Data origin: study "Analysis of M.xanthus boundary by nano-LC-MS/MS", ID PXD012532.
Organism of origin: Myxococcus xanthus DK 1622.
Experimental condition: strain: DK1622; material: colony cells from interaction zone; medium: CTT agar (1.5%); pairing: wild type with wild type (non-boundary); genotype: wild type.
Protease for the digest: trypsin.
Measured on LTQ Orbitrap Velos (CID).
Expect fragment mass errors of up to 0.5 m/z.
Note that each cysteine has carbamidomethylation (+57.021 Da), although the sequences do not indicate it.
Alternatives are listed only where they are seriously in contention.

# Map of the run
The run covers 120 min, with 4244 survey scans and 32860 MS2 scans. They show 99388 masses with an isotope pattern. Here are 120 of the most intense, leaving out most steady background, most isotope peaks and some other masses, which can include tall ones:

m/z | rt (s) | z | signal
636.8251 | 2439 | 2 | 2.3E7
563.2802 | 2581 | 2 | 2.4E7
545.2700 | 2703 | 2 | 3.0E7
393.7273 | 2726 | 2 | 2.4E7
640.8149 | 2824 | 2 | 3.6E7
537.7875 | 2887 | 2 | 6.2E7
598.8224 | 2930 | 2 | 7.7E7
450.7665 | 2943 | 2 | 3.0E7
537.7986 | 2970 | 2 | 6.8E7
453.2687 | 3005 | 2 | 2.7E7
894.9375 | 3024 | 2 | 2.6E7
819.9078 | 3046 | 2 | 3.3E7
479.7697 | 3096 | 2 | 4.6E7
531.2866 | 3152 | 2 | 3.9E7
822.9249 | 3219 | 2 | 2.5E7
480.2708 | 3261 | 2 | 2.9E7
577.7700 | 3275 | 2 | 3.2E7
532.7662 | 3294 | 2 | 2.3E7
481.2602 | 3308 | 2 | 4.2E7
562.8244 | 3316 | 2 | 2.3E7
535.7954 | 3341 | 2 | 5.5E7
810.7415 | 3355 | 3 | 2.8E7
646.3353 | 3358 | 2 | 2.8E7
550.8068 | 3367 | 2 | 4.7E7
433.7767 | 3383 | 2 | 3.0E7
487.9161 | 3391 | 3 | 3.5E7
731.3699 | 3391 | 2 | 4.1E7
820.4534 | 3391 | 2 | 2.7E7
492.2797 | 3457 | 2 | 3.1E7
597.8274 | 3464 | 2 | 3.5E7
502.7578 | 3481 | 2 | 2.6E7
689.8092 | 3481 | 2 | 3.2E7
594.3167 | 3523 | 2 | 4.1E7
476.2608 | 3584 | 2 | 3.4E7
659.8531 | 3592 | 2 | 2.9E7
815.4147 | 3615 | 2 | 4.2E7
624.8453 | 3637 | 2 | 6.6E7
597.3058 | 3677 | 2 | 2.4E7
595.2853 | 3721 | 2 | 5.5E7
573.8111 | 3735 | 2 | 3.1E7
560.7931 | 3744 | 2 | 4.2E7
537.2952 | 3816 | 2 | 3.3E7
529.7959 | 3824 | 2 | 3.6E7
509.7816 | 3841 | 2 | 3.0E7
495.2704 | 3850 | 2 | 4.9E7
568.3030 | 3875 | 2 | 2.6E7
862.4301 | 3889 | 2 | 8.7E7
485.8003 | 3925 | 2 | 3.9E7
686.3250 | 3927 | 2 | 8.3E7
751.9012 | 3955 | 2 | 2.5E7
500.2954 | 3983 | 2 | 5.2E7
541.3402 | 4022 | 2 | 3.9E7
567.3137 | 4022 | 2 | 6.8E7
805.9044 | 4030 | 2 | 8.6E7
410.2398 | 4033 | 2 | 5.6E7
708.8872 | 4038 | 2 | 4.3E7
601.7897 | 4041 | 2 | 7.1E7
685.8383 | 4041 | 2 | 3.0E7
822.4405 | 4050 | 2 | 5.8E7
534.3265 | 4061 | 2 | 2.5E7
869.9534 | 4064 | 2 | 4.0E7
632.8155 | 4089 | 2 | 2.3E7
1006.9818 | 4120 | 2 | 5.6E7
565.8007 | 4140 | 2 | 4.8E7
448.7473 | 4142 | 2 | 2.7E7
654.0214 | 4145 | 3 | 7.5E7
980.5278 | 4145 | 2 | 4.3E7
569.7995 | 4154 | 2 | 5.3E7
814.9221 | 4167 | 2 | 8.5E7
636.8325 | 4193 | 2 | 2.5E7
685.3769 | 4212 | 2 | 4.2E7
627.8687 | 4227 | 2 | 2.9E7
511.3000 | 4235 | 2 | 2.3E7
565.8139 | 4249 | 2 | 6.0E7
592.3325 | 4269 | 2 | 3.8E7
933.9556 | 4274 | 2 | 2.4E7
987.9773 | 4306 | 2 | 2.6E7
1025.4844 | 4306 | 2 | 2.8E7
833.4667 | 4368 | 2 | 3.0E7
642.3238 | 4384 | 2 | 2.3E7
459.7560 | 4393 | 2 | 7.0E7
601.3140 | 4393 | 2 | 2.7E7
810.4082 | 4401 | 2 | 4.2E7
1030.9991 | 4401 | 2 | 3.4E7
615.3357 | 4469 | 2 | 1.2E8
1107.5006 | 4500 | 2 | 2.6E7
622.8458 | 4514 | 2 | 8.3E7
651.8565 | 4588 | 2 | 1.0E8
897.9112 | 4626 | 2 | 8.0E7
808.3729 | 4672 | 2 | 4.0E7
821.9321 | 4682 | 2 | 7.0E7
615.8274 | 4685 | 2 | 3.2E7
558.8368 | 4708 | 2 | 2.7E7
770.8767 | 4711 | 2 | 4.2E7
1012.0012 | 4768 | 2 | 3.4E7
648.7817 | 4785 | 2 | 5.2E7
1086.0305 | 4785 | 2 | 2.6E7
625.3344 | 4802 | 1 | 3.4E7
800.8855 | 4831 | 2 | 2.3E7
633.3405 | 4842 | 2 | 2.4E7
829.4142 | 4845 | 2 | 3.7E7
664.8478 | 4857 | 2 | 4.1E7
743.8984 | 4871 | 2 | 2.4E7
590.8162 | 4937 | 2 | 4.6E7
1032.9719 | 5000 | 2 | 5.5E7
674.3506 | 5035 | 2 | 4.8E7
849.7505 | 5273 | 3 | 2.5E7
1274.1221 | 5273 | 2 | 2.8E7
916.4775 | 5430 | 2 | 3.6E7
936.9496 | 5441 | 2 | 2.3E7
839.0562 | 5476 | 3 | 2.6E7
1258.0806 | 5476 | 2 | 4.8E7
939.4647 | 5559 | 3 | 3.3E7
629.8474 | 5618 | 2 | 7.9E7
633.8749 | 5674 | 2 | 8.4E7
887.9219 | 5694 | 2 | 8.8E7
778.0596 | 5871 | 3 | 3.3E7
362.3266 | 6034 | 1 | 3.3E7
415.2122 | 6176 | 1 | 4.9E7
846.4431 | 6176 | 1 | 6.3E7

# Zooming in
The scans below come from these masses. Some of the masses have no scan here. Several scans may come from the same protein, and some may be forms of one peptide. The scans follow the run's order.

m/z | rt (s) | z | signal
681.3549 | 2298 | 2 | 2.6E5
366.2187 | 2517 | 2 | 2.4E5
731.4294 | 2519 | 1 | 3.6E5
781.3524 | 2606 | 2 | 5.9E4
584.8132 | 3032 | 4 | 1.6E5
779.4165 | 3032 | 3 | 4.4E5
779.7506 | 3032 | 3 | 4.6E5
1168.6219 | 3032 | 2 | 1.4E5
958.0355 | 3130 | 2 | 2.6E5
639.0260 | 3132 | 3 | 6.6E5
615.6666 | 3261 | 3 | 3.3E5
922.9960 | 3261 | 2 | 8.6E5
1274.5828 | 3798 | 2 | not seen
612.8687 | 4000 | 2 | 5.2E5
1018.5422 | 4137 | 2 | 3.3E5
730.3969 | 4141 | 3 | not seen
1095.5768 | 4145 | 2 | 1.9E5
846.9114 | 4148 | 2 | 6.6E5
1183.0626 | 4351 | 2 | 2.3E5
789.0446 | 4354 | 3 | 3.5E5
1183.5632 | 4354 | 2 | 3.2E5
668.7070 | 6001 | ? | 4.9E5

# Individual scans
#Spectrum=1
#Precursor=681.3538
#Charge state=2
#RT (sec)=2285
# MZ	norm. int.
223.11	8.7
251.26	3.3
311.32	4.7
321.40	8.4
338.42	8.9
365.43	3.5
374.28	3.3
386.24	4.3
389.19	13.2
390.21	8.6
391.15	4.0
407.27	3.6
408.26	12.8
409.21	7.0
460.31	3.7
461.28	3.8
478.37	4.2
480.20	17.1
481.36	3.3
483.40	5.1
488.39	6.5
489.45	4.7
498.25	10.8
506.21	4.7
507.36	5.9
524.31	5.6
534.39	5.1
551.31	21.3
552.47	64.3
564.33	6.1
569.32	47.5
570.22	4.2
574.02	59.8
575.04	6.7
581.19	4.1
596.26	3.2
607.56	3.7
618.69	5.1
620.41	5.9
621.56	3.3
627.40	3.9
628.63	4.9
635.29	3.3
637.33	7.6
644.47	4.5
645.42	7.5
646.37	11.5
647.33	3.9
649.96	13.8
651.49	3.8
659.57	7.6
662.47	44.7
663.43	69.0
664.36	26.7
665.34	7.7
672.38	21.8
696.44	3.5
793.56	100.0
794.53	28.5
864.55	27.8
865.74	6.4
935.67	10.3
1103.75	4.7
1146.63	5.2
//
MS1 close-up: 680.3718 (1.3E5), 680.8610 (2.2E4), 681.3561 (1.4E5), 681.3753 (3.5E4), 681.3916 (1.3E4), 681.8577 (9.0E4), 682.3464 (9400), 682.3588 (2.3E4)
Candidate sequences: {"EEPAAAPPAAAPAAK": "probable, 90%"}
From: Lipoprotein (MXAN_5315, Q1D1K7)
Interpreted peaks: y4+ (386.24), y8+ (696.44), y9+ (793.56), y10+ (864.55), y11+ (935.67), y13+ (1103.75), y13++ (552.47), b5+ (498.25), b6+ (569.32), b5-H2O+ (480.20), b6-H2O+ (551.31), p-H2O++ (672.38), b5-H2O+ isotope (481.36), b6+ isotope (570.22), y9+ isotope (794.53), y10+ isotope (865.74)

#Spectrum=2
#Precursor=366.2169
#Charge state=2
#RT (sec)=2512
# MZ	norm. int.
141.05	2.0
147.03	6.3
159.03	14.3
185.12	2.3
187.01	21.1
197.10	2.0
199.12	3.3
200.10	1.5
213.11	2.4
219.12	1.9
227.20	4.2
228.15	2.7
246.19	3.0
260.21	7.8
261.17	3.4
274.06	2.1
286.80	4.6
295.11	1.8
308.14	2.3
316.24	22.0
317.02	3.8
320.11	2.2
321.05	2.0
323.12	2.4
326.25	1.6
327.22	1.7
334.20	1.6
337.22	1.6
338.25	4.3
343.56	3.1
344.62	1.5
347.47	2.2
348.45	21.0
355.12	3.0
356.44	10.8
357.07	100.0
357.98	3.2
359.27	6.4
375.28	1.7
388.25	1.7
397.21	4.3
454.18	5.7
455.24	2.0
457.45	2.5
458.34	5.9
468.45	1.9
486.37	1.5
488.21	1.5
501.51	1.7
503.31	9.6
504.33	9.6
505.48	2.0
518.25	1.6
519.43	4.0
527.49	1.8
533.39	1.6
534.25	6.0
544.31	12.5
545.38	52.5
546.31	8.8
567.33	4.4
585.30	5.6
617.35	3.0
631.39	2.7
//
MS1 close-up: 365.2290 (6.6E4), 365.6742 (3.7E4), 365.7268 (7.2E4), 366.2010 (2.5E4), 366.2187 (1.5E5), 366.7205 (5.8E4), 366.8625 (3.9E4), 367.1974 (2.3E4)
Candidate sequences: {"DASVLVK": "confident, 99%"}
From: Lipoprotein (MXAN_5315, Q1D1K7)
Interpreted peaks: y1+ (147.03), y3+ (359.27), y4+ (458.34), y5+ (545.38), b2+ (187.01), b3+ (274.06), b6+ (585.30), b4-H2O+ (355.12), b6-H2O+ (567.33), a2+ (159.03), p-H2O++ (357.07), y5+ isotope (546.31)

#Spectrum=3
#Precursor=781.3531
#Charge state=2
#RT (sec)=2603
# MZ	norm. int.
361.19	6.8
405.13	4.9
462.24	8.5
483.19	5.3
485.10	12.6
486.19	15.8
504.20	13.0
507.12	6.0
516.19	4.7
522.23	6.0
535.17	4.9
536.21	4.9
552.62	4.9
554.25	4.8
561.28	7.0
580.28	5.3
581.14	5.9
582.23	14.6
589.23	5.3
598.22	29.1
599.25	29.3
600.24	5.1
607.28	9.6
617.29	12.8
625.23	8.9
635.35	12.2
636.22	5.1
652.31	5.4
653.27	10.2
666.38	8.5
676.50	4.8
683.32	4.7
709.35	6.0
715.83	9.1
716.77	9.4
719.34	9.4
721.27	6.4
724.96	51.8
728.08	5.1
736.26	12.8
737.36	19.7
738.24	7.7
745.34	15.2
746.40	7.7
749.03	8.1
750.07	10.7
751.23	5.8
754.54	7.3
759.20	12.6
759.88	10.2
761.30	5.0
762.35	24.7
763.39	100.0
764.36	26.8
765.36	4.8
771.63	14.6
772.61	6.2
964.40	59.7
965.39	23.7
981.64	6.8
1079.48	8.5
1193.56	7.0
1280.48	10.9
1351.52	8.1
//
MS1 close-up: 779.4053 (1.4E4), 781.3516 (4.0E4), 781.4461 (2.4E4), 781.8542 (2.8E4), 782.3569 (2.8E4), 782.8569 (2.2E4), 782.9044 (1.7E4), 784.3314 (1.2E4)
Candidate sequences: {"IPASNDPACEGMATK": "confident, 99%"}
From: Lipoprotein (MXAN_5315, Q1D1K7)
Interpreted peaks: y5+ (507.12), y9+ (964.40), y10+ (1079.48), y11+ (1193.56), y12+ (1280.48), y13+ (1351.52), y13++ (676.50), y14++ (724.96), b5+ (483.19), b6+ (598.22), b6-H2O+ (580.28), b6-NH3+ (581.14), y9+ isotope (965.39)

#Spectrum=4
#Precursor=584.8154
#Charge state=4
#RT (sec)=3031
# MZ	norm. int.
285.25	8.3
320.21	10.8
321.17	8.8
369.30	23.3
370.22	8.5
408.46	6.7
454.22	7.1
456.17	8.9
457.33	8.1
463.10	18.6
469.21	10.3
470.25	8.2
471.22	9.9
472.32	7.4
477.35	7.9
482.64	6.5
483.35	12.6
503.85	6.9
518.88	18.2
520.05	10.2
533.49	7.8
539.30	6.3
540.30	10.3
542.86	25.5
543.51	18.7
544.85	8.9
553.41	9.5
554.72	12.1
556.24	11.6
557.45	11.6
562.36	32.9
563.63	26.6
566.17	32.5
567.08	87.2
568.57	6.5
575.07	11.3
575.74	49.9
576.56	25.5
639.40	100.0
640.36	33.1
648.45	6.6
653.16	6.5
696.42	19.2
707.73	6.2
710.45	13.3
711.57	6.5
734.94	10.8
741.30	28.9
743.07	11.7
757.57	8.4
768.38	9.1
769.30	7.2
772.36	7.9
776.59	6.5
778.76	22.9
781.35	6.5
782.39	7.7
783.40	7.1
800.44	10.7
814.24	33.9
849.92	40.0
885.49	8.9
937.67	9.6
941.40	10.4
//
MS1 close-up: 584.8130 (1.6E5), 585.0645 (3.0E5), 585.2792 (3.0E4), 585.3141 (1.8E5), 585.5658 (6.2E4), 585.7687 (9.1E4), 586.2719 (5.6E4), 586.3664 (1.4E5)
Candidate sequences: {"KEPHAASPIQAPEGAAAAPVAPAGK": "probable, 90%"}
From: Lipoprotein (MXAN_5315, Q1D1K7)
Interpreted peaks: y7+ (639.40), y8+ (710.45), y9+ (781.35), b11++ (566.17), b14++ (707.73), b15++ (743.07), b16++ (778.76), b17++ (814.24), b18++ (849.92), b18+++ (567.08), b8-H2O+ (800.44), y7+ isotope (640.36), y8+ isotope (711.57)

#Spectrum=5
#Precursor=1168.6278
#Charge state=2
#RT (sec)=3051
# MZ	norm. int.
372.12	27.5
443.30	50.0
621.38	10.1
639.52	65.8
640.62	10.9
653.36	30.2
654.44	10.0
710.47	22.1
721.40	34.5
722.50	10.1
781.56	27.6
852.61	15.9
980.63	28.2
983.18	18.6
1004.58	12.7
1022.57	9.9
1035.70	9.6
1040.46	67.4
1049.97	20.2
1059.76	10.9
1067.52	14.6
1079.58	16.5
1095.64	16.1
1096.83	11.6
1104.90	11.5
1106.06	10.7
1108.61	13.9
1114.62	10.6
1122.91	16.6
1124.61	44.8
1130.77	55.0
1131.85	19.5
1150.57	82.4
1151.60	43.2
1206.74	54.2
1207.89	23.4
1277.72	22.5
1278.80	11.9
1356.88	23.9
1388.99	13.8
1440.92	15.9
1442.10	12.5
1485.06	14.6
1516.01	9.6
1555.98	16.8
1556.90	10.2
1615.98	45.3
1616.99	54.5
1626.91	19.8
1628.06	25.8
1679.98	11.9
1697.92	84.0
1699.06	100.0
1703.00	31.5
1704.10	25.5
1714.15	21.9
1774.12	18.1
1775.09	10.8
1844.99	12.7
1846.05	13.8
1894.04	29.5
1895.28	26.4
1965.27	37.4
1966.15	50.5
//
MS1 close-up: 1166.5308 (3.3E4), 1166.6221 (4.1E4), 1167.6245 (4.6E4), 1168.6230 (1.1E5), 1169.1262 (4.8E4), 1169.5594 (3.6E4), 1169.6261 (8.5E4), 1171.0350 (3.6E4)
The same neutral mass as scan 4, at another charge and at about the same time. Recurring here: scan 4's y7+, y8+ and y9+.
Candidate sequences: {"KEPHAASPIQAPEGAAAAPVAPAGK": "confident, 99%"}
From: Lipoprotein (MXAN_5315, Q1D1K7)
Interpreted peaks: y5+ (443.30), y7+ (639.52), y8+ (710.47), y9+ (781.56), y10+ (852.61), y12+ (980.63), y14+ (1206.74), y15+ (1277.72), y18+ (1615.98), y19+ (1703.00), y20+ (1774.12), y21+ (1844.99), y23++ (1040.46), y24++ (1104.90), b7+ (721.40), b10+ (1059.76), b11+ (1130.77), b13+ (1356.88), b16+ (1555.98), b17+ (1626.91), b18+ (1697.92), b20+ (1894.04), b21+ (1965.27), y7-H2O+ (621.38), b18-H2O+ (1679.98), b24++ or y24-H2O++ (1095.64), y7+ isotope (640.62), b7+ isotope (722.50), b11+ isotope (1131.85), y14+ isotope (1207.89), y15+ isotope (1278.80), b16+ isotope (1556.90), y18+ isotope (1616.99), b18+ isotope (1699.06), y19+ isotope (1704.10), y20+ isotope (1775.09), y21+ isotope (1846.05), b21+ isotope (1966.15)

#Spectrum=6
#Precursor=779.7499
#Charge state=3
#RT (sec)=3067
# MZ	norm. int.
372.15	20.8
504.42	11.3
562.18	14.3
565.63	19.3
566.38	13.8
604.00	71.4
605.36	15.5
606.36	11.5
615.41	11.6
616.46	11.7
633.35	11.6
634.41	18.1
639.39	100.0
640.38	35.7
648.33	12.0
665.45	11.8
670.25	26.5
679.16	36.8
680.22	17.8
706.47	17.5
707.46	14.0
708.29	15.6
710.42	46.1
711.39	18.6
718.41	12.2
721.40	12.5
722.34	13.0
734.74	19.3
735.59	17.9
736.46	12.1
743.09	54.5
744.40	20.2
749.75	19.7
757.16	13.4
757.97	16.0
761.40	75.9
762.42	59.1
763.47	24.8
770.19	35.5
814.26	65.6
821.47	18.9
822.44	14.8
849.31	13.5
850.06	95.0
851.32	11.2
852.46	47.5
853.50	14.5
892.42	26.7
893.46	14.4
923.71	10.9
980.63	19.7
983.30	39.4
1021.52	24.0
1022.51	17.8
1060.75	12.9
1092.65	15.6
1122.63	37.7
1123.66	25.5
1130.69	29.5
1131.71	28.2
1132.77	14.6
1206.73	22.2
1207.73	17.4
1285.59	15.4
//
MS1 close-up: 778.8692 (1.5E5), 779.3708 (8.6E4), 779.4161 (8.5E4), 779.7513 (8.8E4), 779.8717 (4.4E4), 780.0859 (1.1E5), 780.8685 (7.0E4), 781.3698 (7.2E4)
Candidate sequences: {"KEPHAASPIQAPEGAAAAPVAPAGK with an M+1 precursor": "likely, 75%", "KEPHAASPIQ(deam)APEGAAAAPVAPAGK": "unlikely, 10%"}
Either deamidation, or the instrument picked a heavier isotope.
From: Lipoprotein (MXAN_5315, Q1D1K7)
Interpreted peaks, taking the likeliest candidate: y4+ (372.15), y7+ (639.39), y8+ (710.42), y10+ (852.46), y12+ (980.63), y14+ (1206.73), y14++ (604.00), b6+ (634.41), b7+ (721.40), b11+ (1130.69), b13++ (679.16), b15++ (743.09), b17++ (814.26), b18++ (849.31), b21++ (983.30), b12-H2O++ (605.36), y7+ isotope (640.38), y8+ isotope (711.39), y10+ isotope (853.50), y14+ isotope (1207.73)

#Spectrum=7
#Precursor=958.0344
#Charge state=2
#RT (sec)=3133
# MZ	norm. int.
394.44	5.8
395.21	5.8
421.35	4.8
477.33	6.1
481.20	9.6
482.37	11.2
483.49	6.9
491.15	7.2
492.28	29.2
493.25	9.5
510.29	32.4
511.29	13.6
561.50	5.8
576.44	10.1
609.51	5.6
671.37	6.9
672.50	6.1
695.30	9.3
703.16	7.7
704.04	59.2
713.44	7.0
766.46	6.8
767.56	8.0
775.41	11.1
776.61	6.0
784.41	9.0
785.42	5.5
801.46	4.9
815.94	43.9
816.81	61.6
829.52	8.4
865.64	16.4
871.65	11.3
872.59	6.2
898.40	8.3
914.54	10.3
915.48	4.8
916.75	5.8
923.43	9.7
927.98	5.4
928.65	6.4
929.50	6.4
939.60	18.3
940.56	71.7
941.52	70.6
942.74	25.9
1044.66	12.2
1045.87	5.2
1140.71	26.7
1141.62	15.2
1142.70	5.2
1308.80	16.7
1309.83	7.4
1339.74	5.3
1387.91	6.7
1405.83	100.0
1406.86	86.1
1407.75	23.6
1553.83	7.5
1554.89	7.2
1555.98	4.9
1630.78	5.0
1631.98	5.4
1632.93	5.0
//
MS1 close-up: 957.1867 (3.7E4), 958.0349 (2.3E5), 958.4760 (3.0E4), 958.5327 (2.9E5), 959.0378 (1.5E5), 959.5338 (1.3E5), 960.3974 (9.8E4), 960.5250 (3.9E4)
Candidate sequences: {"GKVPGAPPAPATPVVVDQSK": "confident, 99%"}
From: Lipoprotein (MXAN_5315, Q1D1K7)
Interpreted peaks: y4+ (477.33), y5+ (576.44), y8+ (871.65), y11+ (1140.71), y13+ (1308.80), y14+ (1405.83), y16++ (767.56), y17+ (1630.78), y17++ (815.94), y18++ (865.64), y19++ (929.50), b6+ (510.29), b9+ (775.41), b12+ (1044.66), b15+ (1339.74), b17+ (1553.83), y14-H2O+ (1387.91), b5-H2O+ (421.35), b6-H2O+ (492.28), a6+ (482.37), b6+ isotope (511.29), y13+ isotope (1309.83), y14+ isotope (1406.86), b17+ isotope (1554.89), y17+ isotope (1631.98)

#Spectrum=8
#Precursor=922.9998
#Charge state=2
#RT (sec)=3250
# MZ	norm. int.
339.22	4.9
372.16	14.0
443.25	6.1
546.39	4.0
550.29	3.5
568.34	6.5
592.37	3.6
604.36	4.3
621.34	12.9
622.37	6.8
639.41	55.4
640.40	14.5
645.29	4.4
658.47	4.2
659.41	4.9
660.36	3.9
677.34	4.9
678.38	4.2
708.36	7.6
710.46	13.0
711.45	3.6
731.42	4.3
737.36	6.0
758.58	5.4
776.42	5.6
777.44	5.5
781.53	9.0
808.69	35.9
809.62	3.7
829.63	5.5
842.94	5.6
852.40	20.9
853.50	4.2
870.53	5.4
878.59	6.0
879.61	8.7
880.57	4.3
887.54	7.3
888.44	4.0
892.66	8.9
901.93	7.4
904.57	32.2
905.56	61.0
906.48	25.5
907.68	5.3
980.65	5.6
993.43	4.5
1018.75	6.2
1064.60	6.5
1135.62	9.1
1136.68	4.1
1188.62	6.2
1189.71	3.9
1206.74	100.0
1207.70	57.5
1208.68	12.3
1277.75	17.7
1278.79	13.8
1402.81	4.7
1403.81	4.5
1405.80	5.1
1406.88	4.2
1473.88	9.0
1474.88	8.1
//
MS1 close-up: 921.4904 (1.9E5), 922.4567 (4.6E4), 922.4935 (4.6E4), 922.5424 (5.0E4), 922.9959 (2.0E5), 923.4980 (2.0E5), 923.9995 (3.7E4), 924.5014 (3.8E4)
Relative to scan 5, the neutral mass is about 491.26 Da lighter. Recurring here: that scan's y5+, y8+, y9+, y12+, y14+ and y15+. Shifted by that mass: that scan's b10+ to 568.34 (b6+ here), b16+ to 1064.60 (b12+ here), b17+ to 1135.62 (b13+ here), b20+ to 1402.81 (b16+ here), b21+ to 1473.88 (b17+ here).
Candidate sequences: {"AASPIQAPEGAAAAPVAPAGK": "confident, 99%"}
From: Lipoprotein (MXAN_5315, Q1D1K7)
Interpreted peaks: y4+ (372.16), y5+ (443.25), y8+ (710.46), y9+ (781.53), y12+ (980.65), y14+ (1206.74), y15+ (1277.75), y16+ (1405.80), y18++ (808.69), y20++ (887.54), b6+ (568.34), b11+ (993.43), b12+ (1064.60), b13+ (1135.62), b16+ (1402.81), b17+ (1473.88), b6-H2O+ (550.29), b10-H2O+ (904.57), b7-H2O+ or y7-H2O+ (621.34), y7+ or b7+ (639.41), y19++ or y10+ (852.40), b10-NH3+ or y11-H2O+ (905.56), y8+ isotope (711.45), b13+ isotope (1136.68), y14+ isotope (1207.70), y15+ isotope (1278.79), b16+ isotope (1403.81), y16+ isotope (1406.88), b17+ isotope (1474.88)

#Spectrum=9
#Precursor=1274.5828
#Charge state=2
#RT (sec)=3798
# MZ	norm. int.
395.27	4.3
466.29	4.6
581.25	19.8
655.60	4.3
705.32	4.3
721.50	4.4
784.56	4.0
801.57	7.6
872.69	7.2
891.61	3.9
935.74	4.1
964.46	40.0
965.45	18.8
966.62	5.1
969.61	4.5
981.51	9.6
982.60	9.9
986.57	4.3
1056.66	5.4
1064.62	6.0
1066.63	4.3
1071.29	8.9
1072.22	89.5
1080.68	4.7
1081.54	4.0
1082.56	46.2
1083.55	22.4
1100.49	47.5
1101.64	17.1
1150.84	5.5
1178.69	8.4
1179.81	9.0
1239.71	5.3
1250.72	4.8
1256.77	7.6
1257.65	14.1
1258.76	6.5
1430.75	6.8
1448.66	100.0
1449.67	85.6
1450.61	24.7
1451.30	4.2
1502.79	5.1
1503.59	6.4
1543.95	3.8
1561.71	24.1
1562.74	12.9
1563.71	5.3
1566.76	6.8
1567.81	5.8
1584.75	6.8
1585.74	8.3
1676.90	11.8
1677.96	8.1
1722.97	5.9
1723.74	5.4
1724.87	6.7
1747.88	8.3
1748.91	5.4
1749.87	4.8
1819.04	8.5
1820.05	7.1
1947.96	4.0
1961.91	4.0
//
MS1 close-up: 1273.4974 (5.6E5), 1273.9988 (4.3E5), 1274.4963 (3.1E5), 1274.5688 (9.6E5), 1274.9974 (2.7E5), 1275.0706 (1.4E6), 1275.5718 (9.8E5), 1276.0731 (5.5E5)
Candidate sequences: {"FTGTPPEAADIPASNDPACEGMATK": "probable, 90%"}
From: Lipoprotein (MXAN_5315, Q1D1K7)
Interpreted peaks: y9+ (964.46), y14+ (1448.66), y15+ (1561.71), y16+ (1676.90), y17+ (1747.88), y18+ (1819.04), y19+ (1947.96), y21++ (1071.29), y23++ (1150.84), b8+ (801.57), b9+ (872.69), b11+ (1100.49), b16+ (1584.75), y14-H2O+ (1430.75), b10-H2O+ (969.61), b11-H2O+ (1082.56), b12-H2O+ (1179.81), b13-H2O+ (1250.72), b16-H2O+ (1566.76), a18+ (1724.87), y9+ isotope (965.45), b11-H2O+ isotope (1083.55), b11+ isotope (1101.64), y14+ isotope (1449.67), y15+ isotope (1562.74), b16+ isotope (1585.74), y16+ isotope (1677.96), y17+ isotope (1748.91), y18+ isotope (1820.05)

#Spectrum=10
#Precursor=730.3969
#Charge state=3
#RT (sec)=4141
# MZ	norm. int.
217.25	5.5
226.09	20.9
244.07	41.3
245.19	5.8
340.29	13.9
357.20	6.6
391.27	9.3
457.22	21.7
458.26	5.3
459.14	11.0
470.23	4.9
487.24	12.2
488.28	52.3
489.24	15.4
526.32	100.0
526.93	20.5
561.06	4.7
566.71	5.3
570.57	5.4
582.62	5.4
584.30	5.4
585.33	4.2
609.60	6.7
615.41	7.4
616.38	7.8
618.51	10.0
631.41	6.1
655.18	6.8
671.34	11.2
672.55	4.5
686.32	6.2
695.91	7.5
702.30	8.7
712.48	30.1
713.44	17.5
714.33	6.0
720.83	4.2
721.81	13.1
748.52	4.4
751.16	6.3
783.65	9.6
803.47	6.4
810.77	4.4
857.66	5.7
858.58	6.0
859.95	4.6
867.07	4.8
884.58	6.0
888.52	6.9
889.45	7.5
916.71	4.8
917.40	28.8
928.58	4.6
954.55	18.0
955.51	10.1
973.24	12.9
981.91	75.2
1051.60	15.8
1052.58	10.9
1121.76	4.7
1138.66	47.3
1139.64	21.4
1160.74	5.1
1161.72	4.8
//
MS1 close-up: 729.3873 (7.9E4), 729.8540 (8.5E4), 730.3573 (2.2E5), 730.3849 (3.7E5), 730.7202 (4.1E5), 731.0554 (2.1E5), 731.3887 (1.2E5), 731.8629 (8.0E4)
Candidate sequences: {"NIEGGNTNKPLPPWTLPANR": "probable, 90%"}
From: Lipoprotein (MXAN_6622, Q1CXY3)
Interpreted peaks: y4+ (457.22), y6+ (671.34), y8+ (954.55), y9+ (1051.60), y9++ (526.32), y11++ (631.41), y15++ (859.95), y16++ (888.52), y17++ (917.40), y18++ (981.91), b3+ (357.20), b7+ (686.32), b9+ (928.58), b11+ (1138.66), b12++ (618.51), b16++ (867.07), y4+ isotope (458.26), y8+ isotope (955.51), y9+ isotope (1052.58), b11+ isotope (1139.64)

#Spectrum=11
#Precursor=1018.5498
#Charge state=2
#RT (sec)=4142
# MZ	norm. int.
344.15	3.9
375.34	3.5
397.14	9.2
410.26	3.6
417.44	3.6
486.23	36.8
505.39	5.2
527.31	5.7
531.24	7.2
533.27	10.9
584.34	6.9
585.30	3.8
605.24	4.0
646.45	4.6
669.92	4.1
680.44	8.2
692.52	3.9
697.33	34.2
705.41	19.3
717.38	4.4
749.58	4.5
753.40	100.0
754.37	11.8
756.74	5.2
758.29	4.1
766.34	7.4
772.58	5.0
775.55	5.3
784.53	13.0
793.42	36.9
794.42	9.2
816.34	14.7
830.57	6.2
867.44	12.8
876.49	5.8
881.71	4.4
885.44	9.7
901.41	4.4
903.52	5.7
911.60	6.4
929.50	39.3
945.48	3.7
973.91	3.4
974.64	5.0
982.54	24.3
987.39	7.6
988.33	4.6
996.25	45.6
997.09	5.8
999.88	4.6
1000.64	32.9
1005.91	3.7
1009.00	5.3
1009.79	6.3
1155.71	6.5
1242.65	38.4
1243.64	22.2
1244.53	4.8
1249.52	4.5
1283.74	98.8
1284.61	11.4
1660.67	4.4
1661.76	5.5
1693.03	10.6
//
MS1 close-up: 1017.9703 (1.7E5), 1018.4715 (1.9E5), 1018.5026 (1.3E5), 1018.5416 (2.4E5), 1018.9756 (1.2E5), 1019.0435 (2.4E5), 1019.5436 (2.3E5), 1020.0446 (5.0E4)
Candidate sequences: no reliable match

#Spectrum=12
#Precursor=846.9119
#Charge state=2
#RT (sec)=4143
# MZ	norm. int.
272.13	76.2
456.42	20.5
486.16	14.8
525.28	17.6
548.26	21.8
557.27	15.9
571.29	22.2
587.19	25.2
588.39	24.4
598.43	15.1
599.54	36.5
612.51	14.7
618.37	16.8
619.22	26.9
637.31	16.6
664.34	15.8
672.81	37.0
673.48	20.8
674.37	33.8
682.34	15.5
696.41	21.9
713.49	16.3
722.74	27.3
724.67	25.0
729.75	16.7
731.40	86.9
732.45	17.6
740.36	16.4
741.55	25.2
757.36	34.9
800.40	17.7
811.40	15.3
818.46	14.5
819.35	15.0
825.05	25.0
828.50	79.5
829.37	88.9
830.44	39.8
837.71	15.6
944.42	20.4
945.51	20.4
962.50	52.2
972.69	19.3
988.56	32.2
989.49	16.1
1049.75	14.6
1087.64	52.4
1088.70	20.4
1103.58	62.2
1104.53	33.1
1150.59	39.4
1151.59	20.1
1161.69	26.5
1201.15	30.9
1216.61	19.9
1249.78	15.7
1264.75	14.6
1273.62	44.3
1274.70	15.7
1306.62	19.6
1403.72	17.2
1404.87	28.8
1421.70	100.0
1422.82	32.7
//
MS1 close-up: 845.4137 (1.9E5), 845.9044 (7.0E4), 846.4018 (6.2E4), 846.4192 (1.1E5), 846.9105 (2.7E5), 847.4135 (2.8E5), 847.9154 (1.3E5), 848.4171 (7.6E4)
Candidate sequences: {"GYNGTIDQIGSSIDPR": "confident, 99%"}
From: Lipoprotein (MXAN_6622, Q1CXY3)
Interpreted peaks: y2+ (272.13), y6+ (674.37), y7+ (731.40), y9+ (972.69), y10+ (1087.64), y15++ (818.46), b9+ (962.50), b13+ (1306.62), b14+ (1421.70), b9-H2O+ (944.42), b14-H2O+ (1403.72), y7+ isotope (732.45), y10+ isotope (1088.70), b14+ isotope (1422.82)

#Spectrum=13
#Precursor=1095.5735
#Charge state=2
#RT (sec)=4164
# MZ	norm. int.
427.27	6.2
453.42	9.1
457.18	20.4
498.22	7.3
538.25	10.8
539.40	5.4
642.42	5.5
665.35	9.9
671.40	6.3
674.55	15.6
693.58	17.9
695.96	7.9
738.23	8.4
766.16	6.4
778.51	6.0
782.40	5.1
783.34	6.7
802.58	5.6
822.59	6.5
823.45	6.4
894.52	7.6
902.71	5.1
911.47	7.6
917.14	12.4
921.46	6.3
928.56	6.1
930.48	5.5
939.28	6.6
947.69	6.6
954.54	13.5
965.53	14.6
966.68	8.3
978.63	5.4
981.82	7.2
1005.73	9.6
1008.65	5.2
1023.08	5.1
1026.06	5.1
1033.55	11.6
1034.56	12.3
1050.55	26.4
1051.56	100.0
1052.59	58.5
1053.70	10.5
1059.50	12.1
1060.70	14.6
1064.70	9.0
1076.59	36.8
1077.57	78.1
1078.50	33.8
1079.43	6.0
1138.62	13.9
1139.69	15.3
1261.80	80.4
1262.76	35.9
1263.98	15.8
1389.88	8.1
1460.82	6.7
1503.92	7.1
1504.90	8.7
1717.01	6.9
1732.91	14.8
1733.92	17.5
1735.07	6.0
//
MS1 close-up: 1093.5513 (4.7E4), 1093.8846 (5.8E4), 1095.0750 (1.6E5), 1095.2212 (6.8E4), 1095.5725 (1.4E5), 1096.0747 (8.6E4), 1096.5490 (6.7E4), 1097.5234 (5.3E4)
Candidate sequences: {"NIEGGNTNKPLPPWTLPANR with an M+1 precursor": "probable, 85%"}
From: Lipoprotein (MXAN_6622, Q1CXY3)
Interpreted peaks: y4+ (457.18), y6+ (671.40), y8+ (954.54), y9+ (1051.56), y11+ (1261.80), y12+ (1389.88), y13+ (1503.92), y17++ (917.14), b9+ (928.56), b11+ (1138.62), b16+ (1732.91), y9-H2O+ (1033.55), y9-NH3+ (1034.56), b8-H2O+ (782.40), b8-NH3+ (783.34), b9-NH3+ (911.47), y9+ isotope (1052.59), y11+ isotope (1262.76), b16+ isotope (1733.92)

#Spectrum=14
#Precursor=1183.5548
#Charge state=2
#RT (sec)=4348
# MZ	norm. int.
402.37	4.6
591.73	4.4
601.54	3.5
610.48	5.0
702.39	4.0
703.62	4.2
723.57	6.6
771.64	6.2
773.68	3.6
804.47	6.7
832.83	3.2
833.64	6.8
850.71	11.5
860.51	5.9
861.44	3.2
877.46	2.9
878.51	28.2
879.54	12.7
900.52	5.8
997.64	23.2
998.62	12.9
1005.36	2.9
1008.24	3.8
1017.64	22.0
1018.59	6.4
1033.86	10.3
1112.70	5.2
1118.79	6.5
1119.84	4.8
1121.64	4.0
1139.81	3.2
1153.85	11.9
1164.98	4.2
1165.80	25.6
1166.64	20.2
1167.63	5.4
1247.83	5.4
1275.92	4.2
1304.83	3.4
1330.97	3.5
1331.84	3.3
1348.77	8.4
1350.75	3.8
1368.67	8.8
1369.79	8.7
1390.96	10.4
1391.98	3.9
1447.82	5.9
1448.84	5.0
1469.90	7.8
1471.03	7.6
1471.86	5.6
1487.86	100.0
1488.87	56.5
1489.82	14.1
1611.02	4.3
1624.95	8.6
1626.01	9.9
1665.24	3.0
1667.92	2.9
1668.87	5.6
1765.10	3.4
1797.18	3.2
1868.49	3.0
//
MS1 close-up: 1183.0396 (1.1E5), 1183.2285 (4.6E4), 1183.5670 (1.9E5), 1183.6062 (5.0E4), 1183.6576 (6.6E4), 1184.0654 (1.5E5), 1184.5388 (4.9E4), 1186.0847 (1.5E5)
Candidate sequences: {"SYTFELHPSN(deam)ATPFAGNEGAVR": "unlikely, 15%", "SYTFELHPSNATPFAGN(deam)EGAVR": "unlikely, 15%", "SYTFELHPSNATPFAGNEGAVR with an M+1 precursor": "unlikely, 10%"}
From: Uncharacterized protein (MXAN_2462, Q1D9J1), if the peptide is right
Interpreted peaks, taking the likeliest candidate: y4+ (402.37), y7+ (702.39), y10+ (1017.64), y11+ (1118.79), y13+ (1304.83), y15+ (1488.87), y16+ (1626.01), y19++ (1008.24), b7+ (878.51), y16-H2O++ (804.47), b5-H2O+ (610.48), b6-H2O+ (723.57), b7-H2O+ (860.51), b7-H2O+ isotope (861.44), b7+ isotope (879.54), y10+ isotope (1018.59), y11+ isotope (1119.84), y15+ isotope (1489.82)

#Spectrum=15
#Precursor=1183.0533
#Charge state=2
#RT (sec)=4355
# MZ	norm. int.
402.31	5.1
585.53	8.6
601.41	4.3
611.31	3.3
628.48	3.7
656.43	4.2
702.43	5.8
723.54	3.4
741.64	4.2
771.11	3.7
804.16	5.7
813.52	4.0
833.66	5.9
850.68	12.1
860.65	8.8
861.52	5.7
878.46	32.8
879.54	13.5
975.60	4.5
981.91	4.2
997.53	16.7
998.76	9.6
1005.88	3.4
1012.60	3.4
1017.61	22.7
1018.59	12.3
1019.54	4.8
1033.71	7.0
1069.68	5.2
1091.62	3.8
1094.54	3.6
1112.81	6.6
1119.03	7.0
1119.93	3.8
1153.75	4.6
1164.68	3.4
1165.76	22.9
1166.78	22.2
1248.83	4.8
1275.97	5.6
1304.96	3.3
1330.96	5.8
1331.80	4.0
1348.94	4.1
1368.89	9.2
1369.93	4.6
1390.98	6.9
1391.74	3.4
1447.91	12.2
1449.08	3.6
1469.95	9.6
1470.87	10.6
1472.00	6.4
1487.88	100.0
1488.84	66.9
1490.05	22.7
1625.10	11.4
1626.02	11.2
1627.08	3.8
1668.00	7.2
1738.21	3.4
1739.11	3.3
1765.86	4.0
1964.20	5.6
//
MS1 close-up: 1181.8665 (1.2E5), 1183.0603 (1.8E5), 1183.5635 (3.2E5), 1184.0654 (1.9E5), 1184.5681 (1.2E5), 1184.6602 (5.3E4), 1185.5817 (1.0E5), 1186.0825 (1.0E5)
Candidate sequences: {"SYTFELHPSNATPFAGNEGAVR": "probable, 90%"}
From: Uncharacterized protein (MXAN_2462, Q1D9J1)
Interpreted peaks: y4+ (402.31), y7+ (702.43), y10+ (1017.61), y14+ (1390.98), y15+ (1487.88), y16+ (1625.10), y17+ (1738.21), b6+ (741.64), b7+ (878.46), b8+ (975.60), b12+ (1348.94), b18+ (1964.20), y15-H2O+ (1469.95), y15-NH3+ (1470.87), b6-H2O+ (723.54), b7-H2O+ (860.65), b12-H2O+ (1330.96), a7+ (850.68), b7-H2O+ isotope (861.52), b7+ isotope (879.54), y10+ isotope (1018.59), y15-NH3+ isotope (1472.00), y15+ isotope (1488.84), y16+ isotope (1626.02), y17+ isotope (1739.11)

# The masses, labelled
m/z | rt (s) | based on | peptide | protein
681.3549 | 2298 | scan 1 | EEPAAAPPAAAPAAK | Lipoprotein (Q1D1K7)
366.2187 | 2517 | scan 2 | DASVLVK | Lipoprotein (Q1D1K7)
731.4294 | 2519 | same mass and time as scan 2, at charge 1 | DASVLVK | Lipoprotein (Q1D1K7)
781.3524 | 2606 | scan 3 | IPASNDPACEGMATK | Lipoprotein (Q1D1K7)
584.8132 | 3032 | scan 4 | KEPHAASPIQAPEGAAAAPVAPAGK | Lipoprotein (Q1D1K7)
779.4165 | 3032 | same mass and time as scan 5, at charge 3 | KEPHAASPIQAPEGAAAAPVAPAGK | Lipoprotein (Q1D1K7)
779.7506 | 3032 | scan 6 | KEPHAASPIQAPEGAAAAPVAPAGK with an M+1 precursor (uncertain) | Lipoprotein (Q1D1K7)
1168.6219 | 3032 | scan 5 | KEPHAASPIQAPEGAAAAPVAPAGK | Lipoprotein (Q1D1K7)
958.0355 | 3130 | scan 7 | GKVPGAPPAPATPVVVDQSK | Lipoprotein (Q1D1K7)
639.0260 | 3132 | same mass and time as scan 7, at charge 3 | GKVPGAPPAPATPVVVDQSK | Lipoprotein (Q1D1K7)
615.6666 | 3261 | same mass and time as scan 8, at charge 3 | AASPIQAPEGAAAAPVAPAGK | Lipoprotein (Q1D1K7)
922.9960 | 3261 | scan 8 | AASPIQAPEGAAAAPVAPAGK | Lipoprotein (Q1D1K7)
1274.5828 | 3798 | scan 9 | FTGTPPEAADIPASNDPACEGMATK | Lipoprotein (Q1D1K7)
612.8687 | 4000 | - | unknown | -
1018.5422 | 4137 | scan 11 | unknown | -
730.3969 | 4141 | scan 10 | NIEGGNTNKPLPPWTLPANR | Lipoprotein (Q1CXY3)
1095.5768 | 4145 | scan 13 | NIEGGNTNKPLPPWTLPANR with an M+1 precursor | Lipoprotein (Q1CXY3)
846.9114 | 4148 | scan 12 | GYNGTIDQIGSSIDPR | Lipoprotein (Q1CXY3)
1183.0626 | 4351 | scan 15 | SYTFELHPSNATPFAGNEGAVR | Uncharacterized protein (Q1D9J1)
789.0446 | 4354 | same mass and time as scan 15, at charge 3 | SYTFELHPSNATPFAGNEGAVR | Uncharacterized protein (Q1D9J1)
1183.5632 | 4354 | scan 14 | SYTFELHPSN(deam)ATPFAGNEGAVR (only a guess) | Uncharacterized protein (Q1D9J1), if the peptide is right
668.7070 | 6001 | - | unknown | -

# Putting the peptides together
- Scans 1, 2, 3, 4, 5, 6, 7, 8 and 9: 7 peptides of Lipoprotein (MXAN_5315, Q1D1K7). These scans cover residues 53-92, 101-132 and 145-164 of its 304 residues.
- Scans 10, 12 and 13: 2 peptides of Lipoprotein (MXAN_6622, Q1CXY3). These scans cover residues 56-91 of its 163 residues.